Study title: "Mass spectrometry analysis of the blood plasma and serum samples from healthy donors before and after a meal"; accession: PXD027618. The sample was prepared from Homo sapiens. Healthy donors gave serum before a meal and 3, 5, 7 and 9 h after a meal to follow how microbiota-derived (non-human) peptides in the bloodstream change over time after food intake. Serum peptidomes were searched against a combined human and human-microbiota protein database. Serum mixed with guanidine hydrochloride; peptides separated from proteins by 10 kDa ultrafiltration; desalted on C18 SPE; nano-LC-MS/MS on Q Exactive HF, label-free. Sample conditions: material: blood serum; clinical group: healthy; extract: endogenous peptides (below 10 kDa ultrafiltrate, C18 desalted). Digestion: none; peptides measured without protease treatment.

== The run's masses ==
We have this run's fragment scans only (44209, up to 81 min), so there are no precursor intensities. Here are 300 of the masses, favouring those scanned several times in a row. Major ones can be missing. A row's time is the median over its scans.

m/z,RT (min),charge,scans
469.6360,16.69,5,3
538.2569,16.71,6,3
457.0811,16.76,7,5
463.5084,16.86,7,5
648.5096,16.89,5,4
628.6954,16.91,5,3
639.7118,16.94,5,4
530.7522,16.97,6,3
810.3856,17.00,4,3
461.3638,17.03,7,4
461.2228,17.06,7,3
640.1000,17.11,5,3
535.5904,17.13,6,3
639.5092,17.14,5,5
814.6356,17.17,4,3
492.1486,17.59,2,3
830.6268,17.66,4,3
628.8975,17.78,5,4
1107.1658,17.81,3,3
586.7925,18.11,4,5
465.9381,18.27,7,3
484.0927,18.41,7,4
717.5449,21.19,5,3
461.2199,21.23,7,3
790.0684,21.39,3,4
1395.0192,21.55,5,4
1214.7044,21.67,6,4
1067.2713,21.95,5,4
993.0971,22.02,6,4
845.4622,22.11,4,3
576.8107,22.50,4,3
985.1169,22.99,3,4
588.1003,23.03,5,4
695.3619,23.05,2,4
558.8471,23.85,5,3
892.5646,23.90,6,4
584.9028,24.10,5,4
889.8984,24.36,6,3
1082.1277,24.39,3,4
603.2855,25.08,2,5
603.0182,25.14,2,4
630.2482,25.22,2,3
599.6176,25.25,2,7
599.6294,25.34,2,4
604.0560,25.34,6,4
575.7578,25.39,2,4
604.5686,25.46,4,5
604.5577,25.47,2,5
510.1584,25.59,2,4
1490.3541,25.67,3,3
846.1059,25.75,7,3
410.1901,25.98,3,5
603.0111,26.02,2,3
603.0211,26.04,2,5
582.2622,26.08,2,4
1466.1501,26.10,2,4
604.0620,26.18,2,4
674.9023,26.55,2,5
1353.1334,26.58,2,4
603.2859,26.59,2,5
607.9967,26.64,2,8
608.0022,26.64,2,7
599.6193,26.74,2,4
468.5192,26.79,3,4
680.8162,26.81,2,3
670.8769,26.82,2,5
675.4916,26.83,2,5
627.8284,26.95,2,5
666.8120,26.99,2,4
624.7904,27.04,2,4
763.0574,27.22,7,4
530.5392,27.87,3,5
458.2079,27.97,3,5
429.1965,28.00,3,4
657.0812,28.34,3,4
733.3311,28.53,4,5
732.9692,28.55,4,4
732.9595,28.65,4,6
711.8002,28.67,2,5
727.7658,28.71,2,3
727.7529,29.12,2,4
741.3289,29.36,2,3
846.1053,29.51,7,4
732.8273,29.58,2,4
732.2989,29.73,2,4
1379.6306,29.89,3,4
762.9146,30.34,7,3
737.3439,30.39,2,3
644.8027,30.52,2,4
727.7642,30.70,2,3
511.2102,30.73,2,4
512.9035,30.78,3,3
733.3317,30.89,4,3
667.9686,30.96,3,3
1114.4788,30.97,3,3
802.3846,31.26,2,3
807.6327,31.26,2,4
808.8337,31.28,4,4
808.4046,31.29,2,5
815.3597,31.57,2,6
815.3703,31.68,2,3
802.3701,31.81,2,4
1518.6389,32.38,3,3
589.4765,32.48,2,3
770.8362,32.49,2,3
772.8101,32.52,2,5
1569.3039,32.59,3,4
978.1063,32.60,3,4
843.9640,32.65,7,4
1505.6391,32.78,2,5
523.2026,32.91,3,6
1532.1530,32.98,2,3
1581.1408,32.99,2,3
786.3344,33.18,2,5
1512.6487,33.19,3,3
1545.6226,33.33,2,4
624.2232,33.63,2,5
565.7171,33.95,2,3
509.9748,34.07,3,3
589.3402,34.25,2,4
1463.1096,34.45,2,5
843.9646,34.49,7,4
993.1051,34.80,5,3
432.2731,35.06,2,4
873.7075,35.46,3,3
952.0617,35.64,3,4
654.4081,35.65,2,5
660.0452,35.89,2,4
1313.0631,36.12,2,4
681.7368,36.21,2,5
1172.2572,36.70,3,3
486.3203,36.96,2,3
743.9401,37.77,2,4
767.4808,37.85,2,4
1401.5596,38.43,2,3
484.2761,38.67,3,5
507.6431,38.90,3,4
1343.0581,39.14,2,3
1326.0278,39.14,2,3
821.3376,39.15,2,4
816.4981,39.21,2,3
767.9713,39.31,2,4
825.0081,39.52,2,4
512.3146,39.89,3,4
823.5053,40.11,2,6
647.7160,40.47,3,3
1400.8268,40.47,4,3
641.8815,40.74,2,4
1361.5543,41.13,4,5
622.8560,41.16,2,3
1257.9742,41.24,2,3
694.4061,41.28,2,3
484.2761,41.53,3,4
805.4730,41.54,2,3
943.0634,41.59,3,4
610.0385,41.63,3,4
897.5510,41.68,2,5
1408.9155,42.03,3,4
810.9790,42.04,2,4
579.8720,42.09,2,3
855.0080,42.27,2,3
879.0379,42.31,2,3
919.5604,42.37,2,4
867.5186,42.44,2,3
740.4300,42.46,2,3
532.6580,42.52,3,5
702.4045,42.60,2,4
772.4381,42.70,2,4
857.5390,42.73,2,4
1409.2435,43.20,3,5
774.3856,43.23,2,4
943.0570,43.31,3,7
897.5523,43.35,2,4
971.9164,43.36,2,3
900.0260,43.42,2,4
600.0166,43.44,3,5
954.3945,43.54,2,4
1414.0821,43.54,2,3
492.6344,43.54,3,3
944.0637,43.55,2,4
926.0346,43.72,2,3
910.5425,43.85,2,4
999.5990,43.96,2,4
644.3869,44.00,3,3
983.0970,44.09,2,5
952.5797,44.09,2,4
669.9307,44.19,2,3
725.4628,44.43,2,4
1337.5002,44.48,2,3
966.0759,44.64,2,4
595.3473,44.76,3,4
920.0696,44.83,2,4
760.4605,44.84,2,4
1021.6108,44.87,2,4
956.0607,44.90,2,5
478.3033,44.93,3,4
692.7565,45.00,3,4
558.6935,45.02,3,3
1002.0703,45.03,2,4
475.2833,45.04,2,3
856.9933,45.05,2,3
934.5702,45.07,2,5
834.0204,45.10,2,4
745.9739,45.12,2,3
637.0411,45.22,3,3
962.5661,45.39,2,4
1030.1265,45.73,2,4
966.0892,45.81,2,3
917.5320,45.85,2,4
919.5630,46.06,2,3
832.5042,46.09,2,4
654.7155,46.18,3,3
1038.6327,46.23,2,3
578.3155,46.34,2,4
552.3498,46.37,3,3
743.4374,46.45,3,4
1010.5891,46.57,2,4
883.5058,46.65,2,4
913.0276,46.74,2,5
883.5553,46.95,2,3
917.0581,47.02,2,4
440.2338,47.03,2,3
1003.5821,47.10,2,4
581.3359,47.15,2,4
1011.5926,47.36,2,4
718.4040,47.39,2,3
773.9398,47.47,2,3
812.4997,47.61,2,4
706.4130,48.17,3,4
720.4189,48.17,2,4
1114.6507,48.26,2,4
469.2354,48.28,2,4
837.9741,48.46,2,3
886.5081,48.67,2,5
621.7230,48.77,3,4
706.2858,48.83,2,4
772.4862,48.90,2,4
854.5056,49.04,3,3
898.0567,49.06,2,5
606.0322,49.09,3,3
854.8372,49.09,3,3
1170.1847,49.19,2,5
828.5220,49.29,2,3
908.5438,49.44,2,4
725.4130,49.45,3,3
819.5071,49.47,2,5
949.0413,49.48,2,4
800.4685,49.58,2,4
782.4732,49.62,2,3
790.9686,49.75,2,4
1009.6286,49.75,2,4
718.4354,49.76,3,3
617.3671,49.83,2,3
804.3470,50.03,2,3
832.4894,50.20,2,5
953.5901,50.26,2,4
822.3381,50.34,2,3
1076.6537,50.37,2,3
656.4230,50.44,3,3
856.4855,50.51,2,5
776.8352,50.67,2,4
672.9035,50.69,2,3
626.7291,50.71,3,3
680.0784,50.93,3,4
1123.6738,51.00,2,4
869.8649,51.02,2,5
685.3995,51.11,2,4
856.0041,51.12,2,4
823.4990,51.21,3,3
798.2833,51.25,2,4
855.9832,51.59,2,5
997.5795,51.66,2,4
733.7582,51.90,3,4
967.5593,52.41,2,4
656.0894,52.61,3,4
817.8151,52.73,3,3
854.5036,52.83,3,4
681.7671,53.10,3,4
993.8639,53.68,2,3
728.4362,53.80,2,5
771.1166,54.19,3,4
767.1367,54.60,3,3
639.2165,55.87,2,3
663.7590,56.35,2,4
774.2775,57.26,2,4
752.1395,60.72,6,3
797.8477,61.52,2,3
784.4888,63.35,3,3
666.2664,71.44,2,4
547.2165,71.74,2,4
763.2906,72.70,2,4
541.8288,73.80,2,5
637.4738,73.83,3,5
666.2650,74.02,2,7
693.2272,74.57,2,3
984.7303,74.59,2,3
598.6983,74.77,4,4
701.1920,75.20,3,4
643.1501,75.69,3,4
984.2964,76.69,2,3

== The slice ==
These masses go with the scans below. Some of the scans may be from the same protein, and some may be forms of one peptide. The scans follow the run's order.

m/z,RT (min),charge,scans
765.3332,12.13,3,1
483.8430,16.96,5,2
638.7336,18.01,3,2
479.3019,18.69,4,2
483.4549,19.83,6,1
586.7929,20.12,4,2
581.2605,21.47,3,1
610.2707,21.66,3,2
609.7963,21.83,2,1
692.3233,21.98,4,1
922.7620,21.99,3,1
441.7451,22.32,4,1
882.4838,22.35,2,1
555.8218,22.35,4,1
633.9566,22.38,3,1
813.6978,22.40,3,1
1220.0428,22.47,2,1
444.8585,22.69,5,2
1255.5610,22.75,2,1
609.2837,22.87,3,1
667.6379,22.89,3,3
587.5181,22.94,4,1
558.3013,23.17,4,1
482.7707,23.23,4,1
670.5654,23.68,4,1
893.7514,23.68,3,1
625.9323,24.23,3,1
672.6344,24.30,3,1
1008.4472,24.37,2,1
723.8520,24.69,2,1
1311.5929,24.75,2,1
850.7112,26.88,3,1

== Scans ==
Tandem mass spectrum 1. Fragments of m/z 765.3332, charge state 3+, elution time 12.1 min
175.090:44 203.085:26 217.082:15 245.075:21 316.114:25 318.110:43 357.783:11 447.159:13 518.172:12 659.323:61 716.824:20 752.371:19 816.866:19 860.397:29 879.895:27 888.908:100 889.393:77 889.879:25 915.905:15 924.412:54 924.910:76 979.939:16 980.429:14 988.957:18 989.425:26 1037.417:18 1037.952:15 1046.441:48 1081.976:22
Peak assignments:
659.323	y12²⁺
716.824	y13²⁺
816.866	y15²⁺
860.397	y16²⁺
888.908	y17²⁺
924.412	y18²⁺
988.957	y19²⁺
1046.441	y20²⁺
1081.976	y21²⁺
203.085	b2
318.110	b3
447.159	b4
879.895	y17-H2O²⁺
915.905	y18-NH3²⁺
979.939	y19-H2O²⁺
980.429	y19-NH3²⁺
1037.952	y20-NH3²⁺
175.090	a2
217.082	int(SE)
245.075	int(DE)
316.114	int(ADE)
924.910	y18²⁺ 13C
Top hit: MADEAGSEADHEGTHSTKRGHA
P(correct): 90%
Source protein: Fibrinogen alpha chain (FGA, P02671)

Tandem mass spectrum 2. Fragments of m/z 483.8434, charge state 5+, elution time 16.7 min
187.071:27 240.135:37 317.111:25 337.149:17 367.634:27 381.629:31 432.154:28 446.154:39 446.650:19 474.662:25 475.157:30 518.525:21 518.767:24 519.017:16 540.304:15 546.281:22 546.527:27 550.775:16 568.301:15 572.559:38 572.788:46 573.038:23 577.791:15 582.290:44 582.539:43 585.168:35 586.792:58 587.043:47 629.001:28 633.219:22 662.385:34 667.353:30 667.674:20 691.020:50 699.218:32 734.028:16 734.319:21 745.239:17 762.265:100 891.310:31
Peak assignments:
662.385	y12²⁺
540.304	y15³⁺
629.001	y17³⁺
667.353	y18³⁺
691.020	y19³⁺
734.028	y20³⁺
Top hit: AGSEADHEGTHSTKRGHAKSRPV
P(correct): 90%
Source protein: Fibrinogen alpha chain (FGA, P02671)

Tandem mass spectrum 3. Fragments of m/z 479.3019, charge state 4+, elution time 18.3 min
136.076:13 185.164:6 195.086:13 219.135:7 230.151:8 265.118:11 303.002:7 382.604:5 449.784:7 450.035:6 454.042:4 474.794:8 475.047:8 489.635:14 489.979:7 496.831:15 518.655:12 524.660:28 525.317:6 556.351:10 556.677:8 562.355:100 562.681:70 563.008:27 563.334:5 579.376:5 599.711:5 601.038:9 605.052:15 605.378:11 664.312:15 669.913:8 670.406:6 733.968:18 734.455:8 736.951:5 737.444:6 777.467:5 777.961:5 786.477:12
Peak assignments:
219.135	y2
579.376	y9²⁺
736.951	y12²⁺
786.477	y13²⁺
524.660	y13³⁺
562.355	y14³⁺
605.052	y15³⁺
454.042	y15⁴⁺
230.151	b2
474.794	parent-H2O⁴⁺
475.047	parent-NH3⁴⁺
Top hit: TKIVSVERREKIKKSL
P(correct): 90%
Source protein: Caveolae-associated protein 2 (CAVIN2, O95810)

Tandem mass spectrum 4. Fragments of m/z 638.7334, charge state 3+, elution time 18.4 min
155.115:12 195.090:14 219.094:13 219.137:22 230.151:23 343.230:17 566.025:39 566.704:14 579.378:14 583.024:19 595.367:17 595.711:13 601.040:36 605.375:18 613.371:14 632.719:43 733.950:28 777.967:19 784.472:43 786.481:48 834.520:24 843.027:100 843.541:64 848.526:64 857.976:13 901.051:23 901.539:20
The same neutral mass as scan 3, at another charge and at about the same time. Recurring here: that scan's b2, y2, y9²⁺ and y13²⁺.
Peak assignments:
219.137	y2
579.378	y9²⁺
786.481	y13²⁺
843.027	y14²⁺
230.151	b2
343.230	b3
784.472	b13²⁺
848.526	b14²⁺
777.967	y13-NH3²⁺
834.520	y14-NH3²⁺
632.719	parent-H2O³⁺
Top hit: TKIVSVERREKIKKSL
P(correct): 90%
Source protein: Caveolae-associated protein 2 (CAVIN2, O95810)

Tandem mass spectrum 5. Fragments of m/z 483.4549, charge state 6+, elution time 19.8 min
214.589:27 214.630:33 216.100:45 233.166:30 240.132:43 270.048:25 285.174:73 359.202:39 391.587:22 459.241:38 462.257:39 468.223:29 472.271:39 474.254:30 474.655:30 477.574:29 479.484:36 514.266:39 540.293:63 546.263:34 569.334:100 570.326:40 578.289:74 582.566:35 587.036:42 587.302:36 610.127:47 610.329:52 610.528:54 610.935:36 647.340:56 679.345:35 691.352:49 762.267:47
Peak assignments:
359.202	y3
569.334	y5
285.174	y5²⁺
216.100	b2
Top hit: SQFLIKTRKKKKEKHTHHAPLSPR
P(correct): 60%
Source protein: Coagulation factor V (F5, P12259), if the peptide is right

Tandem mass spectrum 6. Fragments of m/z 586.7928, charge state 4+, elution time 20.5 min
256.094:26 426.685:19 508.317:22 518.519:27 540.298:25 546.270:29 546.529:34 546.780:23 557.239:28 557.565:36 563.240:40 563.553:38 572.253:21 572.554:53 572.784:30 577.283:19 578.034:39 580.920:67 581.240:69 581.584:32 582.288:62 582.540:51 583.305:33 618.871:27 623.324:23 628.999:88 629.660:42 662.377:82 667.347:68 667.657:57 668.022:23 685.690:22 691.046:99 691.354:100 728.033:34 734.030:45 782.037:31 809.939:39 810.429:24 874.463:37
Against scan 2, the neutral mass is about 71.04 Da lighter. Shared peaks include that scan's y12²⁺, y15³⁺, y17³⁺, y18³⁺ and y20³⁺.
Peak assignments:
618.871	y11²⁺
662.377	y12²⁺
809.939	y15²⁺
540.298	y15³⁺
874.463	y16²⁺
583.305	y16³⁺
628.999	y17³⁺
667.347	y18³⁺
518.519	y19⁴⁺
734.030	y20³⁺
256.094	b3-H2O
582.288	parent-H2O⁴⁺
582.540	parent-NH3⁴⁺
Top hit: GSEADHEGTHSTKRGHAKSRPV
P(correct): 90%
Source protein: Fibrinogen alpha chain (FGA, P02671)

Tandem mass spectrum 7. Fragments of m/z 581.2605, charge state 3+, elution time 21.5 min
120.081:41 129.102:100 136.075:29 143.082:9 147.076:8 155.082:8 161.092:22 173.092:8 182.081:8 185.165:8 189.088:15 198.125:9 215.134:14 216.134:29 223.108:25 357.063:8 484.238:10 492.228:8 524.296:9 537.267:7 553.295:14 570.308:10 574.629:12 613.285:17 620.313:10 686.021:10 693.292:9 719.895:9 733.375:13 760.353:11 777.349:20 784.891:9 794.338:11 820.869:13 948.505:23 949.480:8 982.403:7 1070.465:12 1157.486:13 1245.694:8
Peak assignments:
182.081	y1
484.238	y4
613.285	y5
760.353	y6
777.349	y13²⁺
820.869	y14²⁺
189.088	b2
794.338	b7
982.403	b9
161.092	a2
120.081	Imm-F
136.075	Imm-Y
Top hit: TSYNRGDSTFESKSY
P(correct): 99%
Source protein: Fibrinogen alpha chain (FGA, P02671)

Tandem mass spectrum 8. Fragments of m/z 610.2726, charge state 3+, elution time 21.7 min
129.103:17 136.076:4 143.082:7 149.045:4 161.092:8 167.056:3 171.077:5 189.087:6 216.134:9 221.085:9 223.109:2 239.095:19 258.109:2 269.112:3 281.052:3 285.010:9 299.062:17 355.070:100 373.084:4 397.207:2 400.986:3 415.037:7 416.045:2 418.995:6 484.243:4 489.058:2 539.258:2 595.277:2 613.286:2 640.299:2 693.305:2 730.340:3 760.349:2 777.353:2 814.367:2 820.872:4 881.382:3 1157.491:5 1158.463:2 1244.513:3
Compared with scan 7, this peptide measures about 87.04 Da heavier. The peaks in common include that scan's y4, y5, y6, y13²⁺ and y14²⁺. Moved by the same mass: scan 7's b7 to 881.382 (b8 here), y1 to 269.112 (y2 here).
Peak assignments:
269.112	y2
397.207	y3
484.243	y4
613.286	y5
760.349	y6
777.353	y13²⁺
820.872	y14²⁺
189.087	b2
881.382	b8
595.277	y5-H2O
171.077	b2-H2O
258.109	b3-H2O
161.092	a2
136.076	Imm-Y
Top hit: STSYNRGDSTFESKSY
P(correct): 99%
Source protein: Fibrinogen alpha chain (FGA, P02671)

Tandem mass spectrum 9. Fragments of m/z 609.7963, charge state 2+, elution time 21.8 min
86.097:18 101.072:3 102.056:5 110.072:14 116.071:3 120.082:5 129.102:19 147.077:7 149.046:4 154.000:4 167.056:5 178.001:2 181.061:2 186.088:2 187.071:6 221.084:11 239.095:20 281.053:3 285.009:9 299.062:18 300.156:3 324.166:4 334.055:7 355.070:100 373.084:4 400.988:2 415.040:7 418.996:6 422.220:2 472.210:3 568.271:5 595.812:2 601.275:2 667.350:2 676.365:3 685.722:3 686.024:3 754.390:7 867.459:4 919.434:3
Peak assignments:
919.434	y9
187.071	b2
300.156	b3
102.056	y1-H2O
601.275	parent-NH3²⁺
86.097	Imm-L/I
Top hit: GEIAEEAAEKAT
P(correct): 60%
Source protein: Caveolae-associated protein 2 (CAVIN2, O95810), if the peptide is right

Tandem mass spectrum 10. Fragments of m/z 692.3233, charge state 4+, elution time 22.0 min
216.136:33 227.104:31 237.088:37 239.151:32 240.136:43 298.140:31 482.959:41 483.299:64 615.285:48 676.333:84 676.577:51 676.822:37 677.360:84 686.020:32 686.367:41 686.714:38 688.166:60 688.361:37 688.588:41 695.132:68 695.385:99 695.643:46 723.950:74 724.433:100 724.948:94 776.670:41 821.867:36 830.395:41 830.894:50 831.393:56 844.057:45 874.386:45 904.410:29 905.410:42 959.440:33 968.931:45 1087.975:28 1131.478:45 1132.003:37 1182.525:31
Peak assignments:
237.088	y2
615.285	y5
830.395	y7
959.440	y8
1087.975	y19²⁺
1131.478	y20²⁺
904.410	b16²⁺
968.931	b17²⁺
844.057	b22³⁺
239.151	b2-H2O
240.136	b2-NH3
821.867	b15-H2O²⁺
Top hit: KQFTSSTSYNRGDSTFESKSYKM[Oxidation]A
P(correct): 90%
Source protein: Fibrinogen alpha chain (FGA, P02671)

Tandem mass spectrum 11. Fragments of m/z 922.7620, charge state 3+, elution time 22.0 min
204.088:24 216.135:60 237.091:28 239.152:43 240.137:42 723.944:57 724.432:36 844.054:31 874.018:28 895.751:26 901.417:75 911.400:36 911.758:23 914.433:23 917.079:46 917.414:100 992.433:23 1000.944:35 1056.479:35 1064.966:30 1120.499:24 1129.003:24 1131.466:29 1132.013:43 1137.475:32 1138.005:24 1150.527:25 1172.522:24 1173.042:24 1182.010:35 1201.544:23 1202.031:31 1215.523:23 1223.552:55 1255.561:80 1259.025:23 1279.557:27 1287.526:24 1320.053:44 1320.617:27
Peak assignments:
237.091	y2
1182.010	y21²⁺
1255.561	y22²⁺
1201.544	b21²⁺
1173.042	y21-H2O²⁺
239.152	b2-H2O
240.137	b2-NH3
917.079	parent-NH3³⁺
917.414	parent-NH3³⁺ 13C
Top hit: KQFTSSTSYNRGDSTFESKSYKM[Oxidation]A
P(correct): 60%
Source protein: Fibrinogen alpha chain (FGA, P02671), if the peptide is right

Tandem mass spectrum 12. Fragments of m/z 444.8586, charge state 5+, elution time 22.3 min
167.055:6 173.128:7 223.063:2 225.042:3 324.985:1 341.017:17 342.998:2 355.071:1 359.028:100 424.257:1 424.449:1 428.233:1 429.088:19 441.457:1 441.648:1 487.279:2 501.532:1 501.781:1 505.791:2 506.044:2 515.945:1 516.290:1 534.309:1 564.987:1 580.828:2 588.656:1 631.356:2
Peak assignments:
564.987	y14³⁺
588.656	y15³⁺
631.356	y16³⁺
580.828	b10²⁺
173.128	a2
441.457	parent-NH3⁵⁺
Top hit: SLKKAFSRQNIEKKMNKLG
P(correct): 60%
Source protein: Caveolae-associated protein 2 (CAVIN2, O95810), if the peptide is right

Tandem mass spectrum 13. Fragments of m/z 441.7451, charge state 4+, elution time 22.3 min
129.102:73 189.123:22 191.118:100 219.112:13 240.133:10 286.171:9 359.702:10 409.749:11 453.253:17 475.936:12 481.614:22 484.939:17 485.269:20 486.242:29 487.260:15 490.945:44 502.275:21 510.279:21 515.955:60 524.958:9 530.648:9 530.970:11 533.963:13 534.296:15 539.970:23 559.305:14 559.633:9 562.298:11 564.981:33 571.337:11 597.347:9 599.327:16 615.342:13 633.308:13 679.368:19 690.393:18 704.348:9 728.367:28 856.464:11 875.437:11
Peak assignments:
189.123	y2
562.298	y5
690.393	y6
409.749	y7²⁺
515.955	y13³⁺
564.981	y14³⁺
219.112	b2
704.348	b6
191.118	a2
485.269	int(NIEK)
486.242	int(SRQN)
Top hit: AFSRQNIEKKMNKLG
P(correct): 99%
Source protein: Caveolae-associated protein 2 (CAVIN2, O95810)

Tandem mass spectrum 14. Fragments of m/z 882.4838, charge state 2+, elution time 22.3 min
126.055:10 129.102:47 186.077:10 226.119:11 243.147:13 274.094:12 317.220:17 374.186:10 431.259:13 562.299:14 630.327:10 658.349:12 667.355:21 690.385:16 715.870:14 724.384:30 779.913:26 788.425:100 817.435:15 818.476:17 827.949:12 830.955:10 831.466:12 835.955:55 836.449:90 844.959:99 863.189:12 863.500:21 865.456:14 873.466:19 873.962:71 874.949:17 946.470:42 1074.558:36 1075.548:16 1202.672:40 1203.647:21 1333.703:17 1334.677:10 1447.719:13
Peak assignments:
317.220	y3
431.259	y4
562.299	y5
690.385	y6
818.476	y7
817.435	b7
946.470	b8
1074.558	b9
1202.672	b10
1333.703	b11
667.355	b11²⁺
1447.719	b12
724.384	b12²⁺
788.425	b13²⁺
844.959	b14²⁺
658.349	b11-H2O²⁺
715.870	b12-NH3²⁺
779.913	b13-NH3²⁺
835.955	b14-H2O²⁺
836.449	b14-NH3²⁺
873.466	parent-H2O²⁺
873.962	parent-NH3²⁺
374.186	int(KMN)
Top hit: AFSRQNIEKKMNKLG
P(correct): 99%
Source protein: Caveolae-associated protein 2 (CAVIN2, O95810)

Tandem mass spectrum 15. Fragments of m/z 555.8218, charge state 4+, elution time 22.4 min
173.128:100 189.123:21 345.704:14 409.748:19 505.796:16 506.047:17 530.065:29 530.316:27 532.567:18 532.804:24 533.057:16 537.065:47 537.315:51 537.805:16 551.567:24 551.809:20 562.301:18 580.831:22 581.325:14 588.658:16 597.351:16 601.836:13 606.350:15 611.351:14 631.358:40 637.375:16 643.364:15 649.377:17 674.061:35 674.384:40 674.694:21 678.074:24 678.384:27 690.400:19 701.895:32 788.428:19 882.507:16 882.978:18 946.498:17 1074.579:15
Relative to scan 13, the neutral mass is about 456.31 Da heavier. Shared peaks include scan 13's y2, y5, y6 and y7²⁺.
Peak assignments:
189.123	y2
562.301	y5
690.400	y6
345.704	y6²⁺
409.748	y7²⁺
588.658	y15³⁺
631.358	y16³⁺
674.061	y17³⁺
505.796	y17⁴⁺
580.831	b10²⁺
637.375	b11²⁺
701.895	b12²⁺
597.351	b15³⁺
173.128	a2
551.567	parent-NH3⁴⁺
506.047	y17⁴⁺ 13C
Top hit: SLKKAFSRQNIEKKMNKLG
P(correct): 99%
Source protein: Caveolae-associated protein 2 (CAVIN2, O95810)

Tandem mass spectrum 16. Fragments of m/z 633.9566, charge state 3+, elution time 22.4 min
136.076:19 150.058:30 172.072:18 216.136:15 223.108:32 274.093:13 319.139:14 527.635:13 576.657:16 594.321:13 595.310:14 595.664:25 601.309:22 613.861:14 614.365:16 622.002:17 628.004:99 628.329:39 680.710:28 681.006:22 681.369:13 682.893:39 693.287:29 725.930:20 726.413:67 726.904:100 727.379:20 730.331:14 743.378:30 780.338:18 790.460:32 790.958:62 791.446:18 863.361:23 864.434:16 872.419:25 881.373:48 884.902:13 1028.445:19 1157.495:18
Peak assignments:
150.058	y1
743.378	y6
872.419	y7
693.287	b6
780.338	b7
881.373	b8
1028.445	b9
1157.495	b10
730.331	b13²⁺
863.361	b8-H2O
223.108	a2
136.076	Imm-Y
Top hit: SYNRGDSTFESKSYKM
P(correct): 90%
Source protein: Fibrinogen alpha chain (FGA, P02671)

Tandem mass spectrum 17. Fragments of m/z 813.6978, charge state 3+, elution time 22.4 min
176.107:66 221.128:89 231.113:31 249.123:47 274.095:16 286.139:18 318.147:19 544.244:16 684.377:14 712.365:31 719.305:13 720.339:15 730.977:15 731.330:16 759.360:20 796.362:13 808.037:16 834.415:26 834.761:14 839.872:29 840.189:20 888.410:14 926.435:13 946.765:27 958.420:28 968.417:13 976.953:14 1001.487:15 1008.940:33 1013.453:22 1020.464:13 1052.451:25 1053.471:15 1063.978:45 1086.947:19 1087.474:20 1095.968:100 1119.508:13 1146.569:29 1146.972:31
Peak assignments:
544.244	y4
759.360	y6
888.410	y7
958.420	y16²⁺
1008.940	y17²⁺
1052.451	y18²⁺
1095.968	y19²⁺
249.123	b2
1119.508	y9-NH3
1020.464	y18-CH4SO²⁺
1063.978	y19-CH4SO²⁺
1086.947	y19-H2O²⁺
1087.474	y19-NH3²⁺
231.113	b2-H2O
318.147	b3-H2O
221.128	a2
808.037	parent-NH3³⁺
Top hit: FTSSTSYNRGDSTFESKSYKM[Oxidation]
P(correct): 90%
Source protein: Fibrinogen alpha chain (FGA, P02671)

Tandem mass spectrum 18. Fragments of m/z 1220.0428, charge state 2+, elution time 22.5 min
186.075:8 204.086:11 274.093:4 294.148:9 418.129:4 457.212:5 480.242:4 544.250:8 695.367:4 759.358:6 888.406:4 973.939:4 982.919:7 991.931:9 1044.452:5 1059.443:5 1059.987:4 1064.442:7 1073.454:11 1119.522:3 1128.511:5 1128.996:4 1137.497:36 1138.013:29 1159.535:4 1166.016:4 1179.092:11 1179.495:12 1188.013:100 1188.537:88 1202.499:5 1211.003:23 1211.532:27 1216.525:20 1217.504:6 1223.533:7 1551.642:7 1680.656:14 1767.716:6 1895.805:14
Same neutral mass as scan 17, in a different charge state and at about the same time. Recurring here: scan 17's y4, y6 and y7.
Peak assignments:
294.148	y2
457.212	y3
544.250	y4
759.358	y6
888.406	y7
1223.533	y10
1044.452	b9
1216.525	b11
1551.642	b14
1767.716	b16
1895.805	b17
991.931	b18²⁺
1073.454	b19²⁺
1137.497	b20²⁺
480.242	y4-CH4SO
695.367	y6-CH4SO
1119.522	y9-NH3
1138.013	y20-NH3²⁺
982.919	b18-H2O²⁺
1064.442	b19-H2O²⁺
1128.511	b20-H2O²⁺
1128.996	b20-NH3²⁺
1211.003	parent-H2O²⁺
1211.532	parent-NH3²⁺
Top hit: FTSSTSYNRGDSTFESKSYKM[Oxidation]
P(correct): 90%
Source protein: Fibrinogen alpha chain (FGA, P02671)

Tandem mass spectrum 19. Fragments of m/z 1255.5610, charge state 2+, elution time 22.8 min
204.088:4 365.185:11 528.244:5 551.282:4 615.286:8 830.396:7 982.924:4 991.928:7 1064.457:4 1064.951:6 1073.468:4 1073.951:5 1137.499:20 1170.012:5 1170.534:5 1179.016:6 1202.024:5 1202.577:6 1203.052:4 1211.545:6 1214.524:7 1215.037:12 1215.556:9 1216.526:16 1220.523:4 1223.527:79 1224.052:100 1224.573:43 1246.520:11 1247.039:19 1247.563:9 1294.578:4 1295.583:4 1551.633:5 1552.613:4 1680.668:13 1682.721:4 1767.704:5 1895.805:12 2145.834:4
Relative to scan 18, the neutral mass is about 71.04 Da heavier. The peaks in common include that scan's b11, b14, b16, b17, b18²⁺, b19²⁺ and b20²⁺. Shifted by that mass: that scan's y2 to 365.185 (y3 here), y3 to 528.244 (y4 here), y4 to 615.286 (y5 here), y6 to 830.396 (y7 here), y10 to 1294.578 (y11 here).
Peak assignments:
365.185	y3
528.244	y4
615.286	y5
830.396	y7
1294.578	y11
1216.526	b11
1551.633	b14
1680.668	b15
1767.704	b16
1895.805	b17
991.928	b18²⁺
1073.468	b19²⁺
1137.499	b20²⁺
982.924	b18-H2O²⁺
1064.457	b19-H2O²⁺
1064.951	b19-NH3²⁺
1202.024	b21-H2O²⁺
1246.520	parent-H2O²⁺
1247.039	parent-NH3²⁺
1295.583	y11 13C
Top hit: FTSSTSYNRGDSTFESKSYKM[Oxidation]A
P(correct): 90%
Source protein: Fibrinogen alpha chain (FGA, P02671)

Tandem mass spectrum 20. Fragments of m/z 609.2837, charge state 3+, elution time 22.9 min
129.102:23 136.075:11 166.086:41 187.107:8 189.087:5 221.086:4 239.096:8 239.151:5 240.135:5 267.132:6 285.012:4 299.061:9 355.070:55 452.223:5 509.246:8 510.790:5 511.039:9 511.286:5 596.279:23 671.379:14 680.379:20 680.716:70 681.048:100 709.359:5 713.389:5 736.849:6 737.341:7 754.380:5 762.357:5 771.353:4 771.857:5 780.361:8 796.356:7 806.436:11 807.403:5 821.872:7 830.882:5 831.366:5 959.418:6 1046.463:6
Peak assignments:
166.086	y1
267.132	y2
796.356	y7
959.418	y8
1046.463	y9
736.849	b13²⁺
780.361	b14²⁺
830.882	b15²⁺
239.151	b2-H2O
240.135	b2-NH3
771.353	b14-H2O²⁺
771.857	b14-NH3²⁺
821.872	b15-H2O²⁺
136.075	Imm-Y
Top hit: KQFTSSTSYNRGDSTF
P(correct): 90%
Source protein: Fibrinogen alpha chain (FGA, P02671)

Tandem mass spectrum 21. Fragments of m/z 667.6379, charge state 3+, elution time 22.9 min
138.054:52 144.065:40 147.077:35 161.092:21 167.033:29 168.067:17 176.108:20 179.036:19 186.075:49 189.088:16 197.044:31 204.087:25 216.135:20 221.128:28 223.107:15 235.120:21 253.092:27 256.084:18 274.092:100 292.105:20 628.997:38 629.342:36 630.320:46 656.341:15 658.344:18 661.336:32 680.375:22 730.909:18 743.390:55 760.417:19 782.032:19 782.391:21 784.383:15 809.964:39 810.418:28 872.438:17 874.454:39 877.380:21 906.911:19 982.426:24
Peak assignments:
656.341	y5
743.390	y6
906.911	y15²⁺
189.088	b2
982.426	b9
161.092	a2
Top hit: TSYNRGDSTFESKSYKM
P(correct): 90%
Source protein: Fibrinogen alpha chain (FGA, P02671)

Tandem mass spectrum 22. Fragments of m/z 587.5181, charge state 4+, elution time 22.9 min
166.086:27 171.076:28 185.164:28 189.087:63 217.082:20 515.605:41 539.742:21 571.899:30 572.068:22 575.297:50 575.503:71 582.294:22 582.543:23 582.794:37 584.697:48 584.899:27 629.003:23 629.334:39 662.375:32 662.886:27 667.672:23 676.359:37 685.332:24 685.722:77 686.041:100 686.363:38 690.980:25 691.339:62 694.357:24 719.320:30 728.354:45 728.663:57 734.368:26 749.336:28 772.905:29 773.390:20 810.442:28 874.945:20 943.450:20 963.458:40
Peak assignments:
943.450	y8
749.336	y20³⁺
189.087	b2
171.076	b2-H2O
Top hit: TSSTSYNRGDSTFESKSYKMA
P(correct): 60%
Source protein: Fibrinogen alpha chain (FGA, P02671), if the peptide is right

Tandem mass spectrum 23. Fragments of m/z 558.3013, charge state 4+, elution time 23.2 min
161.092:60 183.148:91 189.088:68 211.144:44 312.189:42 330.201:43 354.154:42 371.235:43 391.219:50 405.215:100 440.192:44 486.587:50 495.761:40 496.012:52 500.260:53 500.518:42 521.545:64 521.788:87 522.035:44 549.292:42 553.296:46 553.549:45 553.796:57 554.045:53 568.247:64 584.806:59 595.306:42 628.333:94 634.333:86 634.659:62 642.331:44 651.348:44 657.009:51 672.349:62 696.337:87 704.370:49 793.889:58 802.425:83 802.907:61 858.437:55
Peak assignments:
330.201	y3
189.088	b2
440.192	b4
568.247	b5
696.337	b6
405.215	b7²⁺
584.806	b11²⁺
628.333	b12²⁺
793.889	b15²⁺
634.333	b18³⁺
704.370	b20³⁺
312.189	y3-H2O
161.092	a2
553.796	parent-H2O⁴⁺
554.045	parent-NH3⁴⁺
183.148	int(PL-CO)
211.144	int(PL)
Top hit: TSNHQKISSGKSSPFKVSPLT
P(correct): 99%
Source protein: Caveolae-associated protein 2 (CAVIN2, O95810)

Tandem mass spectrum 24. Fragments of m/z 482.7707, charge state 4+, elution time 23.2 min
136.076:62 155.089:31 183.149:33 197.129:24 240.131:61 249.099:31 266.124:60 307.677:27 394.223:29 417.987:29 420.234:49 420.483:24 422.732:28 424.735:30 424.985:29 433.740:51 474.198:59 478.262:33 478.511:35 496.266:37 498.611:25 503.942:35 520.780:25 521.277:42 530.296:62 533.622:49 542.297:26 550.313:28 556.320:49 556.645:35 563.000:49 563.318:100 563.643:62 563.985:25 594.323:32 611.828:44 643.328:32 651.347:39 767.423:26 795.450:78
Against scan 23, this peptide measures about 302.12 Da lighter. Moved by the same mass, divided by the ion's charge: that scan's b5 to 266.124 (b2 here), b6 to 394.223 (b3 here), b11²⁺ to 433.740 (b8²⁺ here), b18³⁺ to 533.622 (b15³⁺ here).
Peak assignments:
266.124	b2
394.223	b3
433.740	b8²⁺
520.780	b10²⁺
533.622	b15³⁺
249.099	b2-NH3
424.735	b8-H2O²⁺
478.262	parent-H2O⁴⁺
478.511	parent-NH3⁴⁺
Top hit: HQKISSGKSSPFKVSPLT
P(correct): 90%
Source protein: Caveolae-associated protein 2 (CAVIN2, O95810)

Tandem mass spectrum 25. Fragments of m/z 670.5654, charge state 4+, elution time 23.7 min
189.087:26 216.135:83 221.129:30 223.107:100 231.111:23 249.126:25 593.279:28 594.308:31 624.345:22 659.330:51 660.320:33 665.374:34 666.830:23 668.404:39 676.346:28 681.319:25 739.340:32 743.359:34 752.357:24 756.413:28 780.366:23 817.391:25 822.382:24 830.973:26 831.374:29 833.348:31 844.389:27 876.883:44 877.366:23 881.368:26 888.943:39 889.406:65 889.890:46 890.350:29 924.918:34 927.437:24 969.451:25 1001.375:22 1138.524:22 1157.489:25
Peak assignments: -
Top hit: unknown

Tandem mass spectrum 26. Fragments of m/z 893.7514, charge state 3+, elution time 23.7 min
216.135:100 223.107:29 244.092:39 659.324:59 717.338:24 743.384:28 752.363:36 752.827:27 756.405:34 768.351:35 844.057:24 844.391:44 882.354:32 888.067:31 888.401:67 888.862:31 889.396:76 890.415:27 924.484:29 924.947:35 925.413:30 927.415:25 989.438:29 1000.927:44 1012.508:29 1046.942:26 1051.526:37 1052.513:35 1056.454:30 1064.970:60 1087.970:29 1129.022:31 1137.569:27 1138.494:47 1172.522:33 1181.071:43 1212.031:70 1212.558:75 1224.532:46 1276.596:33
Peak assignments:
768.351	y13²⁺
1087.970	y19²⁺
1138.494	y20²⁺
1212.031	y21²⁺
888.067	parent-NH3³⁺
888.401	parent-NH3³⁺ 13C
Top hit: KQFTSSTSYNRGDSTFESKSYKM
P(correct): 60%
Source protein: Fibrinogen alpha chain (FGA, P02671), if the peptide is right

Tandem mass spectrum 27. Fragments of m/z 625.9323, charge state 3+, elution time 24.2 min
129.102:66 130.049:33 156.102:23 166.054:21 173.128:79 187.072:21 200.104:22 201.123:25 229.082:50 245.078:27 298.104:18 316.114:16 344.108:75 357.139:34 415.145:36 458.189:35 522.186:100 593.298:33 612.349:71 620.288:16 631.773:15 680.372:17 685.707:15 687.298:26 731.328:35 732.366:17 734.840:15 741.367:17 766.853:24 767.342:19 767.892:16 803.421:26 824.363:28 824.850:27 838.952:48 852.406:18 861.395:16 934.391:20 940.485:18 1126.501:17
Peak assignments:
166.054	y1
522.186	y5
631.773	y11²⁺
731.328	y13²⁺
766.853	y14²⁺
824.363	y15²⁺
229.082	b2
344.108	b3
415.145	b4
458.189	y5-CH4SO
687.298	y12-NH3²⁺
734.840	y14-CH4SO²⁺
316.114	a3
357.139	int(PGSD)
Top hit: [Acetyl]-GEDAAQAEKFQHPGSDM[Oxidation]
P(correct): 90%
Source protein: Caveolae-associated protein 2 (CAVIN2, O95810)

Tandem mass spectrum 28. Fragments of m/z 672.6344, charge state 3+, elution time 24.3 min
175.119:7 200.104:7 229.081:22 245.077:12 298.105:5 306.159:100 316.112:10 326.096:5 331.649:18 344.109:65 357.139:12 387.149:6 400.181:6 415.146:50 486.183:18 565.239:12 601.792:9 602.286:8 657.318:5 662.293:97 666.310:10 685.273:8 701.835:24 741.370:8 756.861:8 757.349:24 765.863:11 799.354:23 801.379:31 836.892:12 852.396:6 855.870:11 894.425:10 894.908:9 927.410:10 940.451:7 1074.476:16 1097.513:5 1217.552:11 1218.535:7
Compared with scan 27, the neutral mass is about 140.11 Da heavier. Recurring here: scan 27's b2, b3 and b4. Moved by the same mass, divided by the ion's charge: that scan's y1 to 306.159 (y2 here), y5 to 662.293 (y6 here), y11²⁺ to 701.835 (y12²⁺ here), y13²⁺ to 801.379 (y14²⁺ here), y14²⁺ to 836.892 (y15²⁺ here).
Peak assignments:
175.119	y1
306.159	y2
565.239	y5
662.293	y6
331.649	y6²⁺
799.354	y7
400.181	y7²⁺
927.410	y8
1074.476	y9
601.792	y10²⁺
666.310	y11²⁺
701.835	y12²⁺
765.863	y13²⁺
801.379	y14²⁺
836.892	y15²⁺
229.081	b2
344.109	b3
415.146	b4
486.183	b5
685.273	b7
1217.552	b11
855.870	b16²⁺
756.861	y13-H2O²⁺
757.349	y13-NH3²⁺
326.096	b3-H2O
316.112	a3
387.149	a4
200.104	int(AQ)
245.077	int(ED)
357.139	int(PGSD)
Top hit: [Acetyl]-GEDAAQAEKFQHPGSDMR
P(correct): 99%
Source protein: Caveolae-associated protein 2 (CAVIN2, O95810)

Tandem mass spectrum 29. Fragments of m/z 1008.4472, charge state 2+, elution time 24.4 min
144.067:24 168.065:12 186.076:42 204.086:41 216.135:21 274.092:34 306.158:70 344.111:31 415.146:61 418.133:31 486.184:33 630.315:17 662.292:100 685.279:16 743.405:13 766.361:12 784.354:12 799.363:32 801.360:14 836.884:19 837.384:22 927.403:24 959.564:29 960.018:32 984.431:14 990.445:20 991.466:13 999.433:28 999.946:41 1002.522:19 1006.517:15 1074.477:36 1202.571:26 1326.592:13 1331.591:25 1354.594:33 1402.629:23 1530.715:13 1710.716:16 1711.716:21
The same neutral mass as scan 28, at another charge and at about the same time. The peaks in common include scan 28's b5, b7, y2, y6, y7, y8, y9 and y15²⁺.
Peak assignments:
306.158	y2
662.292	y6
799.363	y7
927.403	y8
1074.477	y9
1202.571	y10
1331.591	y11
1402.629	y12
1530.715	y13
836.884	y15²⁺
344.111	b3
415.146	b4
486.184	b5
685.279	b7
1354.594	b12
1710.716	b16
999.433	parent-H2O²⁺
999.946	parent-NH3²⁺
837.384	y15²⁺ 13C
1711.716	b16 13C
Top hit: [Acetyl]-GEDAAQAEKFQHPGSDMR
P(correct): 99%
Source protein: Caveolae-associated protein 2 (CAVIN2, O95810)

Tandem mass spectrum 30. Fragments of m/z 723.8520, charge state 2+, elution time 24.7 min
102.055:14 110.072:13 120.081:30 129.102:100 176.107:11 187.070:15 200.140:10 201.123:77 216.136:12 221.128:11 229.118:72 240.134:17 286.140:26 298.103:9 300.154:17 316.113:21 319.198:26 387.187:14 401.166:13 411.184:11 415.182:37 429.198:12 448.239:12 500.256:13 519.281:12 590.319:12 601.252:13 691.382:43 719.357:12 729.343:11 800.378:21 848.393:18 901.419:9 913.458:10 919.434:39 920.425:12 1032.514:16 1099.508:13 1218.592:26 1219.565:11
Peak assignments:
319.198	y3
448.239	y4
519.281	y5
590.319	y6
719.357	y7
848.393	y8
919.434	y9
1032.514	y10
1218.592	y12
229.118	b2
286.140	b3
415.182	b4
102.055	y1-H2O
901.419	y9-H2O
201.123	a2
387.187	a4
187.070	int(EG)
200.140	int(KA)
298.103	int(EGE-H2O)
300.154	int(GEI)
316.113	int(EGE)
401.166	int(AEEA)
429.198	int(EGEI)
Top hit: VEGEIAEEAAEKAT
P(correct): 99%
Source protein: Caveolae-associated protein 2 (CAVIN2, O95810)

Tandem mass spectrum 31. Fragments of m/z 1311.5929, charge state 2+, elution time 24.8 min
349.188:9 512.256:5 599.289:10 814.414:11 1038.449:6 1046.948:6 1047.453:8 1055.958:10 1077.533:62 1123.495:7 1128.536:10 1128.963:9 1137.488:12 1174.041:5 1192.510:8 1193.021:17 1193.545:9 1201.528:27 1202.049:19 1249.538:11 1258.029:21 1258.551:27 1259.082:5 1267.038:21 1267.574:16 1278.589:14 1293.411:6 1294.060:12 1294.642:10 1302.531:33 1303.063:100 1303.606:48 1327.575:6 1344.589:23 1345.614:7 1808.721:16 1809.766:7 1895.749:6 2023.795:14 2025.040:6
Peak assignments:
349.188	y3
512.256	y4
599.289	y5
814.414	y7
1278.589	y11
1123.495	y20²⁺
1174.041	y21²⁺
1344.589	b12
1055.958	b19²⁺
1137.488	b20²⁺
1201.528	b21²⁺
1267.038	b22²⁺
1327.575	b12-NH3
1046.948	b19-H2O²⁺
1047.453	b19-NH3²⁺
1128.963	b20-NH3²⁺
1193.021	b21-NH3²⁺
1258.551	b22-NH3²⁺
1303.063	parent-NH3²⁺
Top hit: QFTSSTSYNRGDSTFESKSYKMA
P(correct): 90%
Source protein: Fibrinogen alpha chain (FGA, P02671)

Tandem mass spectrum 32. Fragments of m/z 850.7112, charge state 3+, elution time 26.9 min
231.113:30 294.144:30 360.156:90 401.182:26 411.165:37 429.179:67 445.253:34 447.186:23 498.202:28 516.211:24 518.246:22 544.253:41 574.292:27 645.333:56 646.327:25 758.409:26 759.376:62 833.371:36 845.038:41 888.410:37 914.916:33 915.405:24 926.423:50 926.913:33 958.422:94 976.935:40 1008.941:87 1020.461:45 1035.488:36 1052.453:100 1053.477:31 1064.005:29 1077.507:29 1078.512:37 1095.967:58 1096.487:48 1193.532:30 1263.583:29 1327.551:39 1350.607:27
Compared with scan 17, this peptide measures about 111.04 Da heavier. Shared peaks include that scan's y4, y6, y7, y16²⁺, y17²⁺, y18²⁺ and y19²⁺. Moved by the same mass: that scan's b2 to 360.156 (b3 here).
Peak assignments:
294.144	y2
544.253	y4
759.376	y6
888.410	y7
1035.488	y8
518.246	y8²⁺
833.371	y14²⁺
914.916	y15²⁺
958.422	y16²⁺
1008.941	y17²⁺
1052.453	y18²⁺
1095.967	y19²⁺
360.156	b3
447.186	b4
1327.551	b12
926.423	y16-CH4SO²⁺
1020.461	y18-CH4SO²⁺
429.179	b4-H2O
516.211	b5-H2O
231.113	a2
845.038	parent-NH3³⁺
Top hit: [Gln->pyro-Glu]-QFTSSTSYNRGDSTFESKSYKM[Oxidation]
P(correct): 99%
Source protein: Fibrinogen alpha chain (FGA, P02671)

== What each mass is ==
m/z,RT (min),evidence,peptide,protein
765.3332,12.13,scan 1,MADEAGSEADHEGTHSTKRGHA,FGA
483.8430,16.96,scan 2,AGSEADHEGTHSTKRGHAKSRPV,FGA
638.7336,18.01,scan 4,TKIVSVERREKIKKSL,CAVIN2
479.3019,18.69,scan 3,TKIVSVERREKIKKSL,CAVIN2
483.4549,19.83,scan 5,SQFLIKTRKKKKEKHTHHAPLSPR (uncertain),"F5, if the peptide is right"
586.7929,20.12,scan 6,GSEADHEGTHSTKRGHAKSRPV,FGA
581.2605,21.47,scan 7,TSYNRGDSTFESKSY,FGA
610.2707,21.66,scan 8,STSYNRGDSTFESKSY,FGA
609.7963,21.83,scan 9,GEIAEEAAEKAT (uncertain),"CAVIN2, if the peptide is right"
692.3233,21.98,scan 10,KQFTSSTSYNRGDSTFESKSYKM[Oxidation]A,FGA
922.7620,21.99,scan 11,KQFTSSTSYNRGDSTFESKSYKM[Oxidation]A (uncertain),"FGA, if the peptide is right"
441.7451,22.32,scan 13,AFSRQNIEKKMNKLG,CAVIN2
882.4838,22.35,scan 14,AFSRQNIEKKMNKLG,CAVIN2
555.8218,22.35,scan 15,SLKKAFSRQNIEKKMNKLG,CAVIN2
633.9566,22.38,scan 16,SYNRGDSTFESKSYKM,FGA
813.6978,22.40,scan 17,FTSSTSYNRGDSTFESKSYKM[Oxidation],FGA
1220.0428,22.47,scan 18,FTSSTSYNRGDSTFESKSYKM[Oxidation],FGA
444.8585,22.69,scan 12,SLKKAFSRQNIEKKMNKLG (uncertain),"CAVIN2, if the peptide is right"
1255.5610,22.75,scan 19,FTSSTSYNRGDSTFESKSYKM[Oxidation]A,FGA
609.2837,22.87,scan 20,KQFTSSTSYNRGDSTF,FGA
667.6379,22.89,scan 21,TSYNRGDSTFESKSYKM,FGA
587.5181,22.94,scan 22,TSSTSYNRGDSTFESKSYKMA (uncertain),"FGA, if the peptide is right"
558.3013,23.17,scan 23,TSNHQKISSGKSSPFKVSPLT,CAVIN2
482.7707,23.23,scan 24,HQKISSGKSSPFKVSPLT,CAVIN2
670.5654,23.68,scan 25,not assigned,-
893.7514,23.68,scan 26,KQFTSSTSYNRGDSTFESKSYKM (uncertain),"FGA, if the peptide is right"
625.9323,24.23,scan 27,[Acetyl]-GEDAAQAEKFQHPGSDM[Oxidation],CAVIN2
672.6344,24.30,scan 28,[Acetyl]-GEDAAQAEKFQHPGSDMR,CAVIN2
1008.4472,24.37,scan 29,[Acetyl]-GEDAAQAEKFQHPGSDMR,CAVIN2
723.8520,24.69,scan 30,VEGEIAEEAAEKAT,CAVIN2
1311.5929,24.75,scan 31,QFTSSTSYNRGDSTFESKSYKMA,FGA
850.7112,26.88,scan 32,[Gln->pyro-Glu]-QFTSSTSYNRGDSTFESKSYKM[Oxidation],FGA

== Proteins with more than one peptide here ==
- Scans 1, 2, 6, 7, 8, 10, 16, 17, 18, 19, 20, 21, 31 and 32: 13 peptides of Fibrinogen alpha chain (FGA, P02671). These scans cover residues 581-629 of its 866 residues. Scans 11, 22 and 26 may belong here too.
- Scans 3, 4, 13, 14, 15, 23, 24, 27, 28, 29 and 30: 8 peptides of Caveolae-associated protein 2 (CAVIN2, O95810). These scans cover residues 2-19, 241-296 and 347-360 of its 425 residues. Scans 9 and 12 may belong here too.